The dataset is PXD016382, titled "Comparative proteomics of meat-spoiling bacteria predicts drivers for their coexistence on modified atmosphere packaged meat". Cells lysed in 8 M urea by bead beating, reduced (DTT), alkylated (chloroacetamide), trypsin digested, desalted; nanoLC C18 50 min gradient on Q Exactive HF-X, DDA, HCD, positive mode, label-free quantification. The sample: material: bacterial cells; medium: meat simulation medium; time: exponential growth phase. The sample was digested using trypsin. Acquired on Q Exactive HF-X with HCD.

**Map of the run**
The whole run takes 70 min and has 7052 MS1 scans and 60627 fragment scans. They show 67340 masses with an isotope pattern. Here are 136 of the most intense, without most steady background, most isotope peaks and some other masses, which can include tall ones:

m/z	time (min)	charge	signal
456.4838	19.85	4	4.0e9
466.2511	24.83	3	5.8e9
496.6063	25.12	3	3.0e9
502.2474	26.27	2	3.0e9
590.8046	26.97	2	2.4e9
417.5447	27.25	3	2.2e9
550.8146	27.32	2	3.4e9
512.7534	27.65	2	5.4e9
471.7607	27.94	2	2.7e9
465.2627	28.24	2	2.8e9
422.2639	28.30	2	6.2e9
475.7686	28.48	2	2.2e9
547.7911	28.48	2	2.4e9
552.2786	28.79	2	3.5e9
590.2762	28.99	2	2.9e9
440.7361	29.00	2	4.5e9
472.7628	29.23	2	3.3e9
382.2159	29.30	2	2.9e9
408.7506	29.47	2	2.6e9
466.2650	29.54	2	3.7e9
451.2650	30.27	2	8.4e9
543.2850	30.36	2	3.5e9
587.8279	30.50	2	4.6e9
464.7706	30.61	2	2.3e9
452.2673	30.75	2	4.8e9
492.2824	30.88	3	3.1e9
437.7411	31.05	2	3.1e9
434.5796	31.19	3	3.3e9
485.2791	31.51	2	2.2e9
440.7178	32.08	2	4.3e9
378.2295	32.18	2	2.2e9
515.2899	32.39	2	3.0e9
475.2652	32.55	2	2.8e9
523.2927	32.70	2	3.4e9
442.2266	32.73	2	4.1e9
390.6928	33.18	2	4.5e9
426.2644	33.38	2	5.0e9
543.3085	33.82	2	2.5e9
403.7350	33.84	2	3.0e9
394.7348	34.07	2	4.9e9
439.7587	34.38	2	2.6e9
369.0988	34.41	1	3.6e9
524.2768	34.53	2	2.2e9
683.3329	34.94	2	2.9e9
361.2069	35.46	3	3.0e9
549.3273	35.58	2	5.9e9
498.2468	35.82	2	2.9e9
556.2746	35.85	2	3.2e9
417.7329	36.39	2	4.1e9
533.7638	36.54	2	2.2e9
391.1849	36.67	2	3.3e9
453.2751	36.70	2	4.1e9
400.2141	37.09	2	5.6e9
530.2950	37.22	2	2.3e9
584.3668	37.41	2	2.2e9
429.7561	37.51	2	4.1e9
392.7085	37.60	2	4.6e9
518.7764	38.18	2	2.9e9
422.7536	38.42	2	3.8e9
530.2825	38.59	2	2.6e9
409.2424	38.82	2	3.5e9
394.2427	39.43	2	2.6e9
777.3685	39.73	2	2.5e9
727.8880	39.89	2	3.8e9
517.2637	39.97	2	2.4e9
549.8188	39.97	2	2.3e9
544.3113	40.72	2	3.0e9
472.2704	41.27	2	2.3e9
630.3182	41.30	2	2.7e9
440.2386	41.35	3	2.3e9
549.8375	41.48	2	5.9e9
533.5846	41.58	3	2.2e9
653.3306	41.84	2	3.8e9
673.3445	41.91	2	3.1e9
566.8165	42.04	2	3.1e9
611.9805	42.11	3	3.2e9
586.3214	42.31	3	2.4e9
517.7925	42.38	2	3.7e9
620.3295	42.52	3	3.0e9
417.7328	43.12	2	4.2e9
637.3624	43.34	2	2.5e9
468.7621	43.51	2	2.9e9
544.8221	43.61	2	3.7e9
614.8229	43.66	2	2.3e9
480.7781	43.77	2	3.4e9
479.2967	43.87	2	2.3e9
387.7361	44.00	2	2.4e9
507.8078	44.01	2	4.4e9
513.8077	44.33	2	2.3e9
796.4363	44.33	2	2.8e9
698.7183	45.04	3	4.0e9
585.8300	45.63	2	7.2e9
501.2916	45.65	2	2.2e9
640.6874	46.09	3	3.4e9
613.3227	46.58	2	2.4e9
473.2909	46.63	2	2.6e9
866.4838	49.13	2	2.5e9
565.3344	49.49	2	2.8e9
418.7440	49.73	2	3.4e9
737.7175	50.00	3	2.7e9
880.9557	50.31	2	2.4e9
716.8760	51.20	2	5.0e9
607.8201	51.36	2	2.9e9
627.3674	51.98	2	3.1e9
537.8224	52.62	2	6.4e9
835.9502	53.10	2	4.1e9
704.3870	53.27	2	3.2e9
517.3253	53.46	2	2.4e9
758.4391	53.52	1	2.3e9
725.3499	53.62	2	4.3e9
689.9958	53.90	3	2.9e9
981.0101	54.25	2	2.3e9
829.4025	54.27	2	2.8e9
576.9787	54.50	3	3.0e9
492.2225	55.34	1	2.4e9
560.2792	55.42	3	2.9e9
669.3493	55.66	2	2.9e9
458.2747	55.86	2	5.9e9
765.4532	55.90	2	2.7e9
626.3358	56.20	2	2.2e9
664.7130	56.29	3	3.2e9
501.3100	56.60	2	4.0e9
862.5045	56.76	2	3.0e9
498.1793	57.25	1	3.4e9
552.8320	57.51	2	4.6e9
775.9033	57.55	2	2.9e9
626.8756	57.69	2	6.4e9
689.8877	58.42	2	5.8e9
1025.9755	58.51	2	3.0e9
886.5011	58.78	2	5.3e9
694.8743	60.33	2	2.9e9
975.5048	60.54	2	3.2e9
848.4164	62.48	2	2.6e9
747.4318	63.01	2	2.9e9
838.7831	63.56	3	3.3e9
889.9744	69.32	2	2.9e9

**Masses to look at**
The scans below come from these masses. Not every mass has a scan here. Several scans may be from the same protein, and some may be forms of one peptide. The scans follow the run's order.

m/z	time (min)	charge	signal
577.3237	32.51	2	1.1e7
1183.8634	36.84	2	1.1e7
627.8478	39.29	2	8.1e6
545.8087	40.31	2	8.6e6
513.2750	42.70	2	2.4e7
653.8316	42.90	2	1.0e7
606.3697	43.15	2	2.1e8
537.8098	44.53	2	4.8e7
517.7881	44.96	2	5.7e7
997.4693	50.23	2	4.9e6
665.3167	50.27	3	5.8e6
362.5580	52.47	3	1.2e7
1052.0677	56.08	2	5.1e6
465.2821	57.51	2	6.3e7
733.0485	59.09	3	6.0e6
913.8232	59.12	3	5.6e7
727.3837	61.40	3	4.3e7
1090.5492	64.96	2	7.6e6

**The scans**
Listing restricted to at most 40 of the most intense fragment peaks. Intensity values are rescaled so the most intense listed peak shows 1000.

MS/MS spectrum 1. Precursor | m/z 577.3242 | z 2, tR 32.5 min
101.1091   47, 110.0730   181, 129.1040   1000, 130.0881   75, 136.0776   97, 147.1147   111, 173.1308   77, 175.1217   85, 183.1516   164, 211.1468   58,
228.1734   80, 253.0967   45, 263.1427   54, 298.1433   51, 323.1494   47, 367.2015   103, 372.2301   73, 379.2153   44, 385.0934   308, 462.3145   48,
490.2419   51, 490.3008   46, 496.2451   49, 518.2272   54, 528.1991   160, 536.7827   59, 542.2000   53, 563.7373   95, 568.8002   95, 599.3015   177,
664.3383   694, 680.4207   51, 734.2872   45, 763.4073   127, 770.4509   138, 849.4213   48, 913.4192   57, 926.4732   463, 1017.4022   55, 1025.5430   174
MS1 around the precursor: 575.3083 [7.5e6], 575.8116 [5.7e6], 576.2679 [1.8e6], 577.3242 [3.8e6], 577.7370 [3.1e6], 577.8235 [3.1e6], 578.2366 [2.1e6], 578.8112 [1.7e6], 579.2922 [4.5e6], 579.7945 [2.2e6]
Possible peptides:
- KVYVEGPFSK - 0.99
Ions assigned:
m/z 101.11: a1
m/z 129.10: y1-H2O
m/z 130.09: y1-NH3
m/z 136.08: imm(Y)
m/z 147.11: y1
m/z 211.15: b2-NH3
m/z 228.17: b2
m/z 664.34: y6
m/z 763.41: y7
m/z 926.47: y8
m/z 1025.54: y9

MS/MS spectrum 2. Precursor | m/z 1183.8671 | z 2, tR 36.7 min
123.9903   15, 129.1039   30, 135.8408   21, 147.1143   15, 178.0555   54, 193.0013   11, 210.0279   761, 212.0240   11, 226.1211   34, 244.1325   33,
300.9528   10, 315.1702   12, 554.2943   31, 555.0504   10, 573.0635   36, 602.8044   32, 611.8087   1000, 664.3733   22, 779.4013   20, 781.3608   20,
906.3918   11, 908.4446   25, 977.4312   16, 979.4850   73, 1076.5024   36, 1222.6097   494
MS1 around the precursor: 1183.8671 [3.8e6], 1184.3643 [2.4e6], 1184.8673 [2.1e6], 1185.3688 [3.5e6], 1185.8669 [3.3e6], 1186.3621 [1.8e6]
Possible peptides: no confident match

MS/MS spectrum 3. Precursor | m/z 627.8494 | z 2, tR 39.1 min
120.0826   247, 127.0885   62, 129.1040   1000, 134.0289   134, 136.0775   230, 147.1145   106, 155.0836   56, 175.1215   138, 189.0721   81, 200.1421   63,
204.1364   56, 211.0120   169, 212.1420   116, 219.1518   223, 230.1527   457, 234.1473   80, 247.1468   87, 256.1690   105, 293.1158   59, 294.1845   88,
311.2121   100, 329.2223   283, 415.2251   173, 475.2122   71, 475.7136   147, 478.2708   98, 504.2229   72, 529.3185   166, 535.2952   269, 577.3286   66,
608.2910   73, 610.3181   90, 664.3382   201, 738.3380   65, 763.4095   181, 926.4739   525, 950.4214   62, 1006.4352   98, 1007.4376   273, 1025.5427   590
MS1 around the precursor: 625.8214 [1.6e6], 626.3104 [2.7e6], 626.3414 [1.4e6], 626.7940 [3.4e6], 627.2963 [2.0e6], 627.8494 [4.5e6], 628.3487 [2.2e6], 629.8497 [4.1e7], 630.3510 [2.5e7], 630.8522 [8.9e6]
Compared with scan 1, the neutral mass is about 101.05 Da heavier. Shared peaks include scan 1's y1, y6, y7, y8 and y9. Moved by the same mass: scan 1's b2 to 329.22 (b3 here).
Possible peptides:
- TKVYVEGPFSK - 0.99
Ions assigned:
m/z 120.08: imm(F)
m/z 127.09: internal-GP-CO
m/z 129.10: y1-H2O
m/z 136.08: imm(Y)
m/z 147.11: y1
m/z 155.08: internal-GP
m/z 212.14: b2-H2O
m/z 230.15: b2
m/z 234.15: y2
m/z 311.21: b3-H2O
m/z 329.22: b3
m/z 478.27: y4
m/z 535.30: y5
m/z 577.33: y10^2+
m/z 664.34: y6
m/z 763.41: y7
m/z 926.47: y8
m/z 1025.54: y9

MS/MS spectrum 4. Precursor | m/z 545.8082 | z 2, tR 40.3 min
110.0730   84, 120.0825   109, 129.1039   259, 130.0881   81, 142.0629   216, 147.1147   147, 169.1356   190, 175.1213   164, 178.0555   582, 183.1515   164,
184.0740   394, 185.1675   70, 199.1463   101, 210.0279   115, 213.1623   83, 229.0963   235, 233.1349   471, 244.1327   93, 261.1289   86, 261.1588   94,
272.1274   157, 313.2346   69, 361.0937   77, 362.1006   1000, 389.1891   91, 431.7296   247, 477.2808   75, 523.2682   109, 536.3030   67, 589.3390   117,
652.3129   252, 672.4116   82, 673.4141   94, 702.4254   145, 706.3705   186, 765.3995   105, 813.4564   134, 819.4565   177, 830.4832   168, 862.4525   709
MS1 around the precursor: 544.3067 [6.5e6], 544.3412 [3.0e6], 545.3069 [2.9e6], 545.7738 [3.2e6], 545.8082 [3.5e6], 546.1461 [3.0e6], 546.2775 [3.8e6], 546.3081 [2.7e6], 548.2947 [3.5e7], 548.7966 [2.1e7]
Possible peptides:
- M[Oxidation]IQLTNLNK - 0.99
Ions assigned:
m/z 129.10: y1-H2O
m/z 130.09: y1-NH3
m/z 147.11: y1
m/z 233.13: a2
m/z 244.13: y2-NH3
m/z 261.13: b2
m/z 261.16: y2
m/z 389.19: b3
m/z 589.34: y5
m/z 702.43: y6
m/z 813.46: y7-NH3
m/z 830.48: y7

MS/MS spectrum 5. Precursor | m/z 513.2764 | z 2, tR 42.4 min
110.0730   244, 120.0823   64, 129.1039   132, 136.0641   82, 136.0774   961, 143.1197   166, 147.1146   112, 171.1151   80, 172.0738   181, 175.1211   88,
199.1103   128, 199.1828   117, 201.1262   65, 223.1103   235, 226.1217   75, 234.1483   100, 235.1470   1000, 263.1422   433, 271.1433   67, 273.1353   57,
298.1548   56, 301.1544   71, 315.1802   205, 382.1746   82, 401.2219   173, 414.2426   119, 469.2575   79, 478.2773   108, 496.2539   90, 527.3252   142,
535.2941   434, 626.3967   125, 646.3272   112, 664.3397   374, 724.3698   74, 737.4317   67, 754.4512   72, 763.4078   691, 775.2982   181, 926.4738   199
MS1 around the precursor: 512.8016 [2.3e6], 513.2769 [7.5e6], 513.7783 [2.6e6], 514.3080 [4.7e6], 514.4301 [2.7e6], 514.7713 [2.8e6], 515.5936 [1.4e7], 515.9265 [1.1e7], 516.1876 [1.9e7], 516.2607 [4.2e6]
Against scan 1, the neutral mass is about 128.10 Da lighter. Recurring here: scan 1's y1, y6, y7 and y8.
Possible peptides:
- VYVEGPFSK - 0.99
Ions assigned:
m/z 120.08: imm(F)
m/z 129.10: y1-H2O
m/z 136.08: imm(Y)
m/z 147.11: y1
m/z 234.15: y2
m/z 235.15: a2
m/z 263.14: b2
m/z 535.29: y5
m/z 646.33: y6-H2O
m/z 664.34: y6
m/z 763.41: y7
m/z 926.47: y8

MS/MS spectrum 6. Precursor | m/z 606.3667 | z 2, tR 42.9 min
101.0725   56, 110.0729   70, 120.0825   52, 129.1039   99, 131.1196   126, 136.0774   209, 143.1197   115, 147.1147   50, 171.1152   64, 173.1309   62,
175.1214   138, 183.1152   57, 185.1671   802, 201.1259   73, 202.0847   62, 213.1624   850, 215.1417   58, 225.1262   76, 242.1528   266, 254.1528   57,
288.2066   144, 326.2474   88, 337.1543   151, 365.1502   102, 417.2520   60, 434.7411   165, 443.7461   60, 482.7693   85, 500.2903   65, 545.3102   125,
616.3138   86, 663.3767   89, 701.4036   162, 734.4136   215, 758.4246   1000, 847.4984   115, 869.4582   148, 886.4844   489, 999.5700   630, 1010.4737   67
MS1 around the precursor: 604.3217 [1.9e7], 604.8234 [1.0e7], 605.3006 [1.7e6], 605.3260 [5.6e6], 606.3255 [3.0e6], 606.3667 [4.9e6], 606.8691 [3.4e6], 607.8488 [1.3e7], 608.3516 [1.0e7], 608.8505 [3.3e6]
Possible peptides:
- IVLQGGVQEIR - 0.99
Ions assigned:
m/z 101.07: imm(Q)
m/z 175.12: y1
m/z 185.17: a2
m/z 213.16: b2
m/z 242.15: internal-LQ
m/z 288.21: y2
m/z 326.25: b3
m/z 417.25: y3
m/z 434.74: y8-H2O^2+
m/z 443.75: y8^2+
m/z 500.29: y9^2+
m/z 545.31: y4
m/z 701.40: y6
m/z 758.42: y7
m/z 869.46: y8-NH3
m/z 886.48: y8
m/z 999.57: y9

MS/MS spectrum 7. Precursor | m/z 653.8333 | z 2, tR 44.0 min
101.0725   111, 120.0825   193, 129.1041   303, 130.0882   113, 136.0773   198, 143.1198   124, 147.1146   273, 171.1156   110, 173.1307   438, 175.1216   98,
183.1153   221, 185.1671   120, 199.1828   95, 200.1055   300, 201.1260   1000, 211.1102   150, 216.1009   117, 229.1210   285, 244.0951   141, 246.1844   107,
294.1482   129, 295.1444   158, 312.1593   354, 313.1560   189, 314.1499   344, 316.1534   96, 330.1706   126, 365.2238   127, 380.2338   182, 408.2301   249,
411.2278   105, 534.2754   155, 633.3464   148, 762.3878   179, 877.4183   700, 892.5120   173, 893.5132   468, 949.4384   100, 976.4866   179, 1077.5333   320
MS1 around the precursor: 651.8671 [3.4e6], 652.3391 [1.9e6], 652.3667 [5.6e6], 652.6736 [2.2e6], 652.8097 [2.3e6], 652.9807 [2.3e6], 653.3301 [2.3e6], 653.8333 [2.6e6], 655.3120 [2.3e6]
Possible peptides: none found

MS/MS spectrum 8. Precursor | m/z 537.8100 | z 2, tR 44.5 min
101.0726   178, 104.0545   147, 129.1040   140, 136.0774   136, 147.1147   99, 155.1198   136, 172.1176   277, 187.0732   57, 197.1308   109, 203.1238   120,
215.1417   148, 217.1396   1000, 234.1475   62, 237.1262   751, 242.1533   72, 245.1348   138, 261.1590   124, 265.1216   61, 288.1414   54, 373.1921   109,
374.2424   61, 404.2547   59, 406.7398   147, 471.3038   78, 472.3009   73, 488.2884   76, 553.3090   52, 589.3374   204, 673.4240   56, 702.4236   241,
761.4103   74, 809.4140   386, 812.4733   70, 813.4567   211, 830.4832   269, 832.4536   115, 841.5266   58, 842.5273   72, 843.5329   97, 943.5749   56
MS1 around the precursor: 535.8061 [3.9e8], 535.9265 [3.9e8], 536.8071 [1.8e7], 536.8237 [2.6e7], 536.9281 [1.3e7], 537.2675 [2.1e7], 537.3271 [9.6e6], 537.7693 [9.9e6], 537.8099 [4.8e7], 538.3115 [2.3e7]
Relative to scan 4, this peptide measures about 16.00 Da lighter. Shared peaks include scan 4's y1, y2, y5, y6 and y7. Shifted by that mass: that scan's b2 to 245.13, b3 to 373.19.
Possible peptides:
- MIQLTNLNK - 0.99
Ions assigned:
m/z 101.07: imm(Q)
m/z 104.05: imm(M)
m/z 129.10: y1-H2O
m/z 147.11: y1
m/z 197.13: internal-LT-H2O
m/z 215.14: internal-LT
m/z 217.14: a2
m/z 242.15: internal-IQ
m/z 245.13: b2
m/z 261.16: y2
m/z 373.19: b3
m/z 374.24: y3
m/z 406.74: y7-H2O^2+
m/z 488.29: y4
m/z 589.34: y5
m/z 702.42: y6
m/z 812.47: y7-H2O
m/z 813.46: y7-NH3
m/z 830.48: y7
m/z 943.57: y8

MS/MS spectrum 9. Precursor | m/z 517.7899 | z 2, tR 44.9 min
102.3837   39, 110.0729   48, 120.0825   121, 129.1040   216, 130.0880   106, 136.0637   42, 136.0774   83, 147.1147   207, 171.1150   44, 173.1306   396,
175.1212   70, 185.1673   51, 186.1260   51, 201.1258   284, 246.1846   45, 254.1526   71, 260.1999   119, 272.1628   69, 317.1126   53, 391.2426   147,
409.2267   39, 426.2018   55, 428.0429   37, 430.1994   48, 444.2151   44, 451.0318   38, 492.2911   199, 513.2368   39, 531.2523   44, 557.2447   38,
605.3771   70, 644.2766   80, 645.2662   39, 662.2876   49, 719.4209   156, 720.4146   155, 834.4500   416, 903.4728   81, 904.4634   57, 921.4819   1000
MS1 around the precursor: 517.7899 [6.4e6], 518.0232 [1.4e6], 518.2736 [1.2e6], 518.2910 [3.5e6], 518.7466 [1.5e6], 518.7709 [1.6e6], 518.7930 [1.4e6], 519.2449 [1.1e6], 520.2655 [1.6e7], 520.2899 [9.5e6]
Possible peptides:
- ISDNLTMLK - 0.99
Ions assigned:
m/z 129.10: y1-H2O
m/z 130.09: y1-NH3
m/z 147.11: y1
m/z 173.13: a2
m/z 201.13: b2
m/z 260.20: y2
m/z 317.11: internal-SDN
m/z 391.24: y3
m/z 430.20: b4
m/z 444.22: internal-DNLT
m/z 492.29: y4
m/z 605.38: y5
m/z 719.42: y6
m/z 834.45: y7
m/z 903.47: y8-H2O
m/z 904.46: y8-NH3
m/z 921.48: y8

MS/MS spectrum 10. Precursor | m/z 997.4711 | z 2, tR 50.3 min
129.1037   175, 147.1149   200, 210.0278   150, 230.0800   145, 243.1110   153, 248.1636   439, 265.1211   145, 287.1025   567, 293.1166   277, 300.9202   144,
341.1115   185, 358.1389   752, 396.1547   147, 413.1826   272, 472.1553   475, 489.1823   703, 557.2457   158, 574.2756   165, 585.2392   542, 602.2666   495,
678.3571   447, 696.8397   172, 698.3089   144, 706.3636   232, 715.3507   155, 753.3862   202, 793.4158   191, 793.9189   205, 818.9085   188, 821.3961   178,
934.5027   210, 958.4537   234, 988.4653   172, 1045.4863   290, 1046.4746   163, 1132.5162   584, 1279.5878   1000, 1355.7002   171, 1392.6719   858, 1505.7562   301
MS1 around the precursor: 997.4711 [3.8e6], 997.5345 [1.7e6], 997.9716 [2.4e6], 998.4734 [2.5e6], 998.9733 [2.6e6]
Possible peptides:
- DNGAMIIFSSHDMNNVTK - 0.99
Ions assigned:
m/z 129.10: y1-H2O
m/z 147.11: y1
m/z 230.08: b2
m/z 243.11: internal-NGA
m/z 248.16: y2
m/z 287.10: b3
m/z 341.11: b4-NH3
m/z 358.14: b4
m/z 472.16: b5-NH3
m/z 489.18: b5
m/z 574.28: a6
m/z 585.24: b6-NH3
m/z 602.27: b6
m/z 696.84: y12^2+
m/z 706.36: y6
m/z 715.35: b7
m/z 753.39: y13^2+
m/z 818.91: y14^2+
m/z 821.40: y7
m/z 958.45: y8
m/z 988.47: parent-H2O^2+
m/z 1045.49: y9
m/z 1132.52: y10
m/z 1279.59: y11
m/z 1392.67: y12
m/z 1505.76: y13

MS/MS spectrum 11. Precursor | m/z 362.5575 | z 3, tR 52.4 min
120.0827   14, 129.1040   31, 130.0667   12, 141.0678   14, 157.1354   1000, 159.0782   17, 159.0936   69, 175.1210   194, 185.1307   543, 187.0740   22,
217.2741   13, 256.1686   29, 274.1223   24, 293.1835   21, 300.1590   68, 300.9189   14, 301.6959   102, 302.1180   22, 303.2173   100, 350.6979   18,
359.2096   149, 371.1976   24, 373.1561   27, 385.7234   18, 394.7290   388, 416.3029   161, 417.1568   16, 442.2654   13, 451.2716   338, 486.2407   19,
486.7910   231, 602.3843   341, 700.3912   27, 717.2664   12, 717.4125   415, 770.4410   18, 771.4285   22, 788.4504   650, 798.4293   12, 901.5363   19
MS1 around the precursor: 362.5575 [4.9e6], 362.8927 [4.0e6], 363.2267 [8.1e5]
Possible peptides:
- IALADWLKR - 0.99
Ions assigned:
m/z 157.14: a2
m/z 159.08: internal-AD-CO
m/z 159.09: imm(W)
m/z 175.12: y1
m/z 185.13: b2
m/z 187.07: internal-AD
m/z 256.17: internal-ALA
m/z 274.12: internal-DW-CO
m/z 293.18: y4-NH3^2+
m/z 300.16: internal-LAD
m/z 301.70: y4^2+
m/z 302.12: internal-DW
m/z 303.22: y2
m/z 350.70: y5-NH3^2+
m/z 359.21: y5^2+
m/z 371.20: internal-ALAD
m/z 373.16: internal-ADW
m/z 385.72: y6-H2O^2+
m/z 394.73: y6^2+
m/z 416.30: y3
m/z 442.27: y7-H2O^2+
m/z 451.27: y7^2+
m/z 486.24: internal-LADW
m/z 486.79: y8^2+
m/z 602.38: y4
m/z 700.39: y5-NH3
m/z 717.41: y5
m/z 770.44: y6-H2O
m/z 771.43: y6-NH3
m/z 788.45: y6
m/z 901.54: y7

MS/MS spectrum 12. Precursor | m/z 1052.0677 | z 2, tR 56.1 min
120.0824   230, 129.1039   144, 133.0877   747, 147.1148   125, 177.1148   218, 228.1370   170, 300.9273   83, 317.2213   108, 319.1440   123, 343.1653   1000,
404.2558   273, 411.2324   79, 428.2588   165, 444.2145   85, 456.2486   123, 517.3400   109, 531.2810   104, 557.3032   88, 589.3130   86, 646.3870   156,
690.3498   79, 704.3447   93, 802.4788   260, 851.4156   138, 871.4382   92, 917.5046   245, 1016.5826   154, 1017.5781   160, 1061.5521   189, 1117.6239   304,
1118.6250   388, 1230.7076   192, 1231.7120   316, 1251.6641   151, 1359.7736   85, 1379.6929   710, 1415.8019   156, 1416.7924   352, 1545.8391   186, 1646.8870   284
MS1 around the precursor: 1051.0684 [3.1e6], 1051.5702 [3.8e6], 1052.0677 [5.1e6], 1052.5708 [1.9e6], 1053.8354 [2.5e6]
Possible peptides: no reliable match

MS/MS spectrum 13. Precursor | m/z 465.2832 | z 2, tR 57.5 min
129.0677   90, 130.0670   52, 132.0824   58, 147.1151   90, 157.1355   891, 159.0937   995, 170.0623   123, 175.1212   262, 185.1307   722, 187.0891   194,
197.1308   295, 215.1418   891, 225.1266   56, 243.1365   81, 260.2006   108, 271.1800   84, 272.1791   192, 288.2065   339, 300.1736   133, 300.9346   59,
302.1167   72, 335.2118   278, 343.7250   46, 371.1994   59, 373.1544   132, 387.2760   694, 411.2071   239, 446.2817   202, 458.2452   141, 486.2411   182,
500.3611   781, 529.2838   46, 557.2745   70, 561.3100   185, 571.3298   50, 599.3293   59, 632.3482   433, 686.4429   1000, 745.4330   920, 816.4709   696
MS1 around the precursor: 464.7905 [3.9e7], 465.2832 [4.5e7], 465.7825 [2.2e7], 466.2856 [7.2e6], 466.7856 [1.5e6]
Compared with scan 11, this peptide measures about 156.10 Da lighter. Shared peaks include that scan's b2. Moved by the same mass: that scan's y2 to 147.12 (y1 here), y3 to 260.20 (y2 here), y4 to 446.28 (y3 here), y5 to 561.31 (y4 here), y6 to 632.35 (y5 here).
Possible peptides:
- IALADWLK - 0.99
Ions assigned:
m/z 147.12: y1
m/z 157.14: a2
m/z 159.09: imm(W)
m/z 185.13: b2
m/z 260.20: y2
m/z 272.18: internal-WL-CO
m/z 300.17: internal-WL
m/z 302.12: internal-DW
m/z 371.20: internal-ALAD
m/z 373.15: internal-ADW
m/z 446.28: y3
m/z 486.24: internal-LADW
m/z 561.31: y4
m/z 632.35: y5
m/z 745.43: y6
m/z 816.47: y7

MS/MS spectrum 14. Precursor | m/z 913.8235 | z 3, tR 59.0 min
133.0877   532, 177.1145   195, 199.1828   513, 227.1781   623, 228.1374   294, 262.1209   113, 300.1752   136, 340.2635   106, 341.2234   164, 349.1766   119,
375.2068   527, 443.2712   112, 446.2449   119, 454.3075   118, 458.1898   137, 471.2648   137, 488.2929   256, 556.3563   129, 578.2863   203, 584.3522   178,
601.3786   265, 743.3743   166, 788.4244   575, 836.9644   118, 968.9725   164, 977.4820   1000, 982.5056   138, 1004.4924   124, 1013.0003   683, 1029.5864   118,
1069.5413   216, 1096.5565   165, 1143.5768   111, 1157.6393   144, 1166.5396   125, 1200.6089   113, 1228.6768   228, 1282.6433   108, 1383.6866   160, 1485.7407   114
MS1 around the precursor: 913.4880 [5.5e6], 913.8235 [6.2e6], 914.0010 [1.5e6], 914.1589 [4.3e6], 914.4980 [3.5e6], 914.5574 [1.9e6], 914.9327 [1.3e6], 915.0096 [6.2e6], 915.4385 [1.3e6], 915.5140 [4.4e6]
Possible peptides:
- LILNFIAPTSGDITWNGHPITQSDK picked at isotope +1 - 0.99
Ions assigned:
m/z 199.18: a2
m/z 227.18: b2
m/z 228.14: internal-LN
m/z 262.12: internal-NF
m/z 340.26: b3
m/z 341.22: internal-ILN
m/z 349.18: y3
m/z 375.21: internal-LNF
m/z 446.24: internal-NFIA
m/z 454.31: b4
m/z 488.29: internal-ILNF
m/z 578.29: y5
m/z 584.35: b5-NH3
m/z 601.38: b5
m/z 788.42: y7
m/z 968.97: y18-NH3^2+
m/z 977.48: y18^2+
m/z 982.51: y9
m/z 1004.49: y19-NH3^2+
m/z 1013.00: y19^2+
m/z 1069.54: y20^2+
m/z 1096.56: y10
m/z 1282.64: y11
m/z 1383.69: y12

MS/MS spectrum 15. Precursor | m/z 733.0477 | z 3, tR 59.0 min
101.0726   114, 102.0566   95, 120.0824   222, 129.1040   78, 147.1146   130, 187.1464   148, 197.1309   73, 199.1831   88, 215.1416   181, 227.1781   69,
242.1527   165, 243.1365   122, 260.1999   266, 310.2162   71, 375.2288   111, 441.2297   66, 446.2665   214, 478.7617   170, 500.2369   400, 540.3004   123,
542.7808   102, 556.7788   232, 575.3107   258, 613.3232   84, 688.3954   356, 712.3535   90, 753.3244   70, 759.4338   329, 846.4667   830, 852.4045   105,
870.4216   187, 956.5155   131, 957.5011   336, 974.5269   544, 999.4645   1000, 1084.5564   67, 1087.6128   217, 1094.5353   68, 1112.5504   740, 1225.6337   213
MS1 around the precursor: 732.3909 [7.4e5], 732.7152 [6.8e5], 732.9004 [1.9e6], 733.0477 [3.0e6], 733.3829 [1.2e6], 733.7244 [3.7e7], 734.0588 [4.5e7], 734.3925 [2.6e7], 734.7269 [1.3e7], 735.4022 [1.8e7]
Possible peptides:
- LTIEEQILYFSELHGM[Oxidation]TR picked at isotope +1 - 0.40
- TTPFYIEDGVEVSDDLRLK - 0.25
- another sequence or form - 0.35
Ions assigned, taking the likeliest candidate:
m/z 102.06: imm(E)
m/z 120.08: imm(F)
m/z 187.15: a2
m/z 197.13: b2-H2O
m/z 215.14: b2
m/z 310.22: b3-H2O
m/z 712.35: y6-H2O
m/z 870.42: y14^2+

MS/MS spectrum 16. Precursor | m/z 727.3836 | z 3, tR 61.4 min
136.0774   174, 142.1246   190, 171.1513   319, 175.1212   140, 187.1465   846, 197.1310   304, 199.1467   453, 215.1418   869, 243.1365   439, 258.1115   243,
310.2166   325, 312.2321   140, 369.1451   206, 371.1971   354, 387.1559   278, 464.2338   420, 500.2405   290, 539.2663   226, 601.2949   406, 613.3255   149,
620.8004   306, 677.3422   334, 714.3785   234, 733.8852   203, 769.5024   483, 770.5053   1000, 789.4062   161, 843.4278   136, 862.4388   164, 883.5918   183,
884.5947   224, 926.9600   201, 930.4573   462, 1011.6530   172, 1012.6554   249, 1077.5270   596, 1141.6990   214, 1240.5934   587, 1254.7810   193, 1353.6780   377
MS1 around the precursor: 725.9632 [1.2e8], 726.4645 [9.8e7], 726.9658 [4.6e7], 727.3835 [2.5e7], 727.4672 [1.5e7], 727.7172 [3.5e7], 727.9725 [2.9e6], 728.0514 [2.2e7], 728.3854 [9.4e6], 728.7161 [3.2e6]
Possible peptides:
- LTIEEQILYFSELHGMTR - 0.99
Ions assigned:
m/z 136.08: imm(Y)
m/z 175.12: y1
m/z 187.15: a2
m/z 197.13: b2-H2O
m/z 215.14: b2
m/z 243.14: internal-IE
m/z 258.11: internal-EQ
m/z 310.22: b3-H2O
m/z 369.15: internal-EEQ-H2O
m/z 371.20: internal-EQI
m/z 387.16: internal-EEQ
m/z 464.23: y4
m/z 500.24: internal-IEEQ
m/z 539.27: y9^2+
m/z 601.29: y5
m/z 620.80: y10^2+
m/z 677.34: y11^2+
m/z 714.38: b6
m/z 733.89: y12^2+
m/z 789.41: y13-NH3^2+
m/z 843.43: y7
m/z 862.44: y14^2+
m/z 926.96: y15^2+
m/z 930.46: y8
m/z 1077.53: y9
m/z 1240.59: y10
m/z 1353.68: y11

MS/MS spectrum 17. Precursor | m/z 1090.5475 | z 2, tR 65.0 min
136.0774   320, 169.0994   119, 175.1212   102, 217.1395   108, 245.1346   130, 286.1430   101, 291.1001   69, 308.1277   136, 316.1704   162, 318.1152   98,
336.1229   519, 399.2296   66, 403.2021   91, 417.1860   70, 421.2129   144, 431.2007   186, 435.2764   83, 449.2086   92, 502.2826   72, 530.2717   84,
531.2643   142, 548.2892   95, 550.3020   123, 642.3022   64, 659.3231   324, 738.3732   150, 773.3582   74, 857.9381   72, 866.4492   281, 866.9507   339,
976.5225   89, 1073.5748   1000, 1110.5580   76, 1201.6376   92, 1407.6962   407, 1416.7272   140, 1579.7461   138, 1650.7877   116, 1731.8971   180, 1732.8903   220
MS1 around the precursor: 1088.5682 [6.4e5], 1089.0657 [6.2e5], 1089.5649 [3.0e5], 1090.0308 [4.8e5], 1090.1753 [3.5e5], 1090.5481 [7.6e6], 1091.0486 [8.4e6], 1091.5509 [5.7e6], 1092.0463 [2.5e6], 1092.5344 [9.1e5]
Possible peptides:
- N[Deamidated]GYIPAFSQQPPTLDDIFR - 0.95
Ions assigned:
m/z 136.08: imm(Y)
m/z 169.10: internal-PA
m/z 175.12: y1
m/z 308.13: a3
m/z 316.17: internal-PAF
m/z 318.12: b3-H2O
m/z 336.12: b3
m/z 403.20: internal-PAFS
m/z 421.21: a4
m/z 431.20: b4-H2O
m/z 435.28: y3
m/z 449.21: b4
m/z 531.26: internal-PAFSQ
m/z 550.30: y4
m/z 659.32: internal-PAFSQQ
m/z 857.94: y15-NH3^2+
m/z 866.45: y15^2+
m/z 866.95: y15^2+ iso1
m/z 976.52: y8
m/z 1073.57: y9
m/z 1201.64: y10
m/z 1416.73: y12
m/z 1731.90: y15
m/z 1732.89: y15 iso1

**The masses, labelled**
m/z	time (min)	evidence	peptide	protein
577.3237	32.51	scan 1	KVYVEGPFSK	ABC transporter ATP-binding protein (A0ABS7V2U9)
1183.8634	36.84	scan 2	not assigned	-
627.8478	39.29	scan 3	TKVYVEGPFSK	ABC transporter ATP-binding protein (A0ABS7V2U9)
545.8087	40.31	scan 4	M[Oxidation]IQLTNLNK	ABC transporter ATP-binding protein (A0ABS7V2U9)
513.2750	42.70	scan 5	VYVEGPFSK	ABC transporter ATP-binding protein (A0ABS7V2U9)
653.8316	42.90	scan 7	not assigned	-
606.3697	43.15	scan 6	IVLQGGVQEIR	ABC transporter ATP-binding protein (A0ABS7V2U9)
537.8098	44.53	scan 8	MIQLTNLNK	ABC transporter ATP-binding protein (A0ABS7V2U9)
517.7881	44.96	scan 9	ISDNLTMLK	ABC transporter ATP-binding protein (A0ABS7V2U9)
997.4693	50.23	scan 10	DNGAMIIFSSHDMNNVTK	ABC transporter ATP-binding protein (A0ABS7V2U9)
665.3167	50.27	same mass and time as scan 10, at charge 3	DNGAMIIFSSHDMNNVTK	ABC transporter ATP-binding protein (A0ABS7V2U9)
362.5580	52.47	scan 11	IALADWLKR	ABC transporter ATP-binding protein (A0ABS7V2U9)
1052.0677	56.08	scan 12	not assigned	-
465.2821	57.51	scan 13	IALADWLK	ABC transporter ATP-binding protein (A0ABS7V2U9)
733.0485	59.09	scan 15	LTIEEQILYFSELHGM[Oxidation]TR picked at isotope +1 (only a guess)	ABC transporter ATP-binding protein (A0ABS7V2U9), if the peptide is right
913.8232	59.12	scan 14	LILNFIAPTSGDITWNGHPITQSDK picked at isotope +1	ABC transporter ATP-binding protein (A0ABS7V2U9)
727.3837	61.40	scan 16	LTIEEQILYFSELHGMTR	ABC transporter ATP-binding protein (A0ABS7V2U9)
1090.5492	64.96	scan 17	N[Deamidated]GYIPAFSQQPPTLDDIFR	ABC transporter ATP-binding protein (A0ABS7V2U9)

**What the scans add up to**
- Scans 1, 3, 4, 5, 6, 8, 9, 10, 11, 13, 14, 16 and 17: 12 peptides of ABC transporter ATP-binding protein (KIJ07_03330, A0ABS7V2U9). These scans cover residues 1-9, 46-70, 86-103, 108-116, 177-203, 207-217, 223-233 and 272-290 of its 296 residues. Scan 15 may belong here too.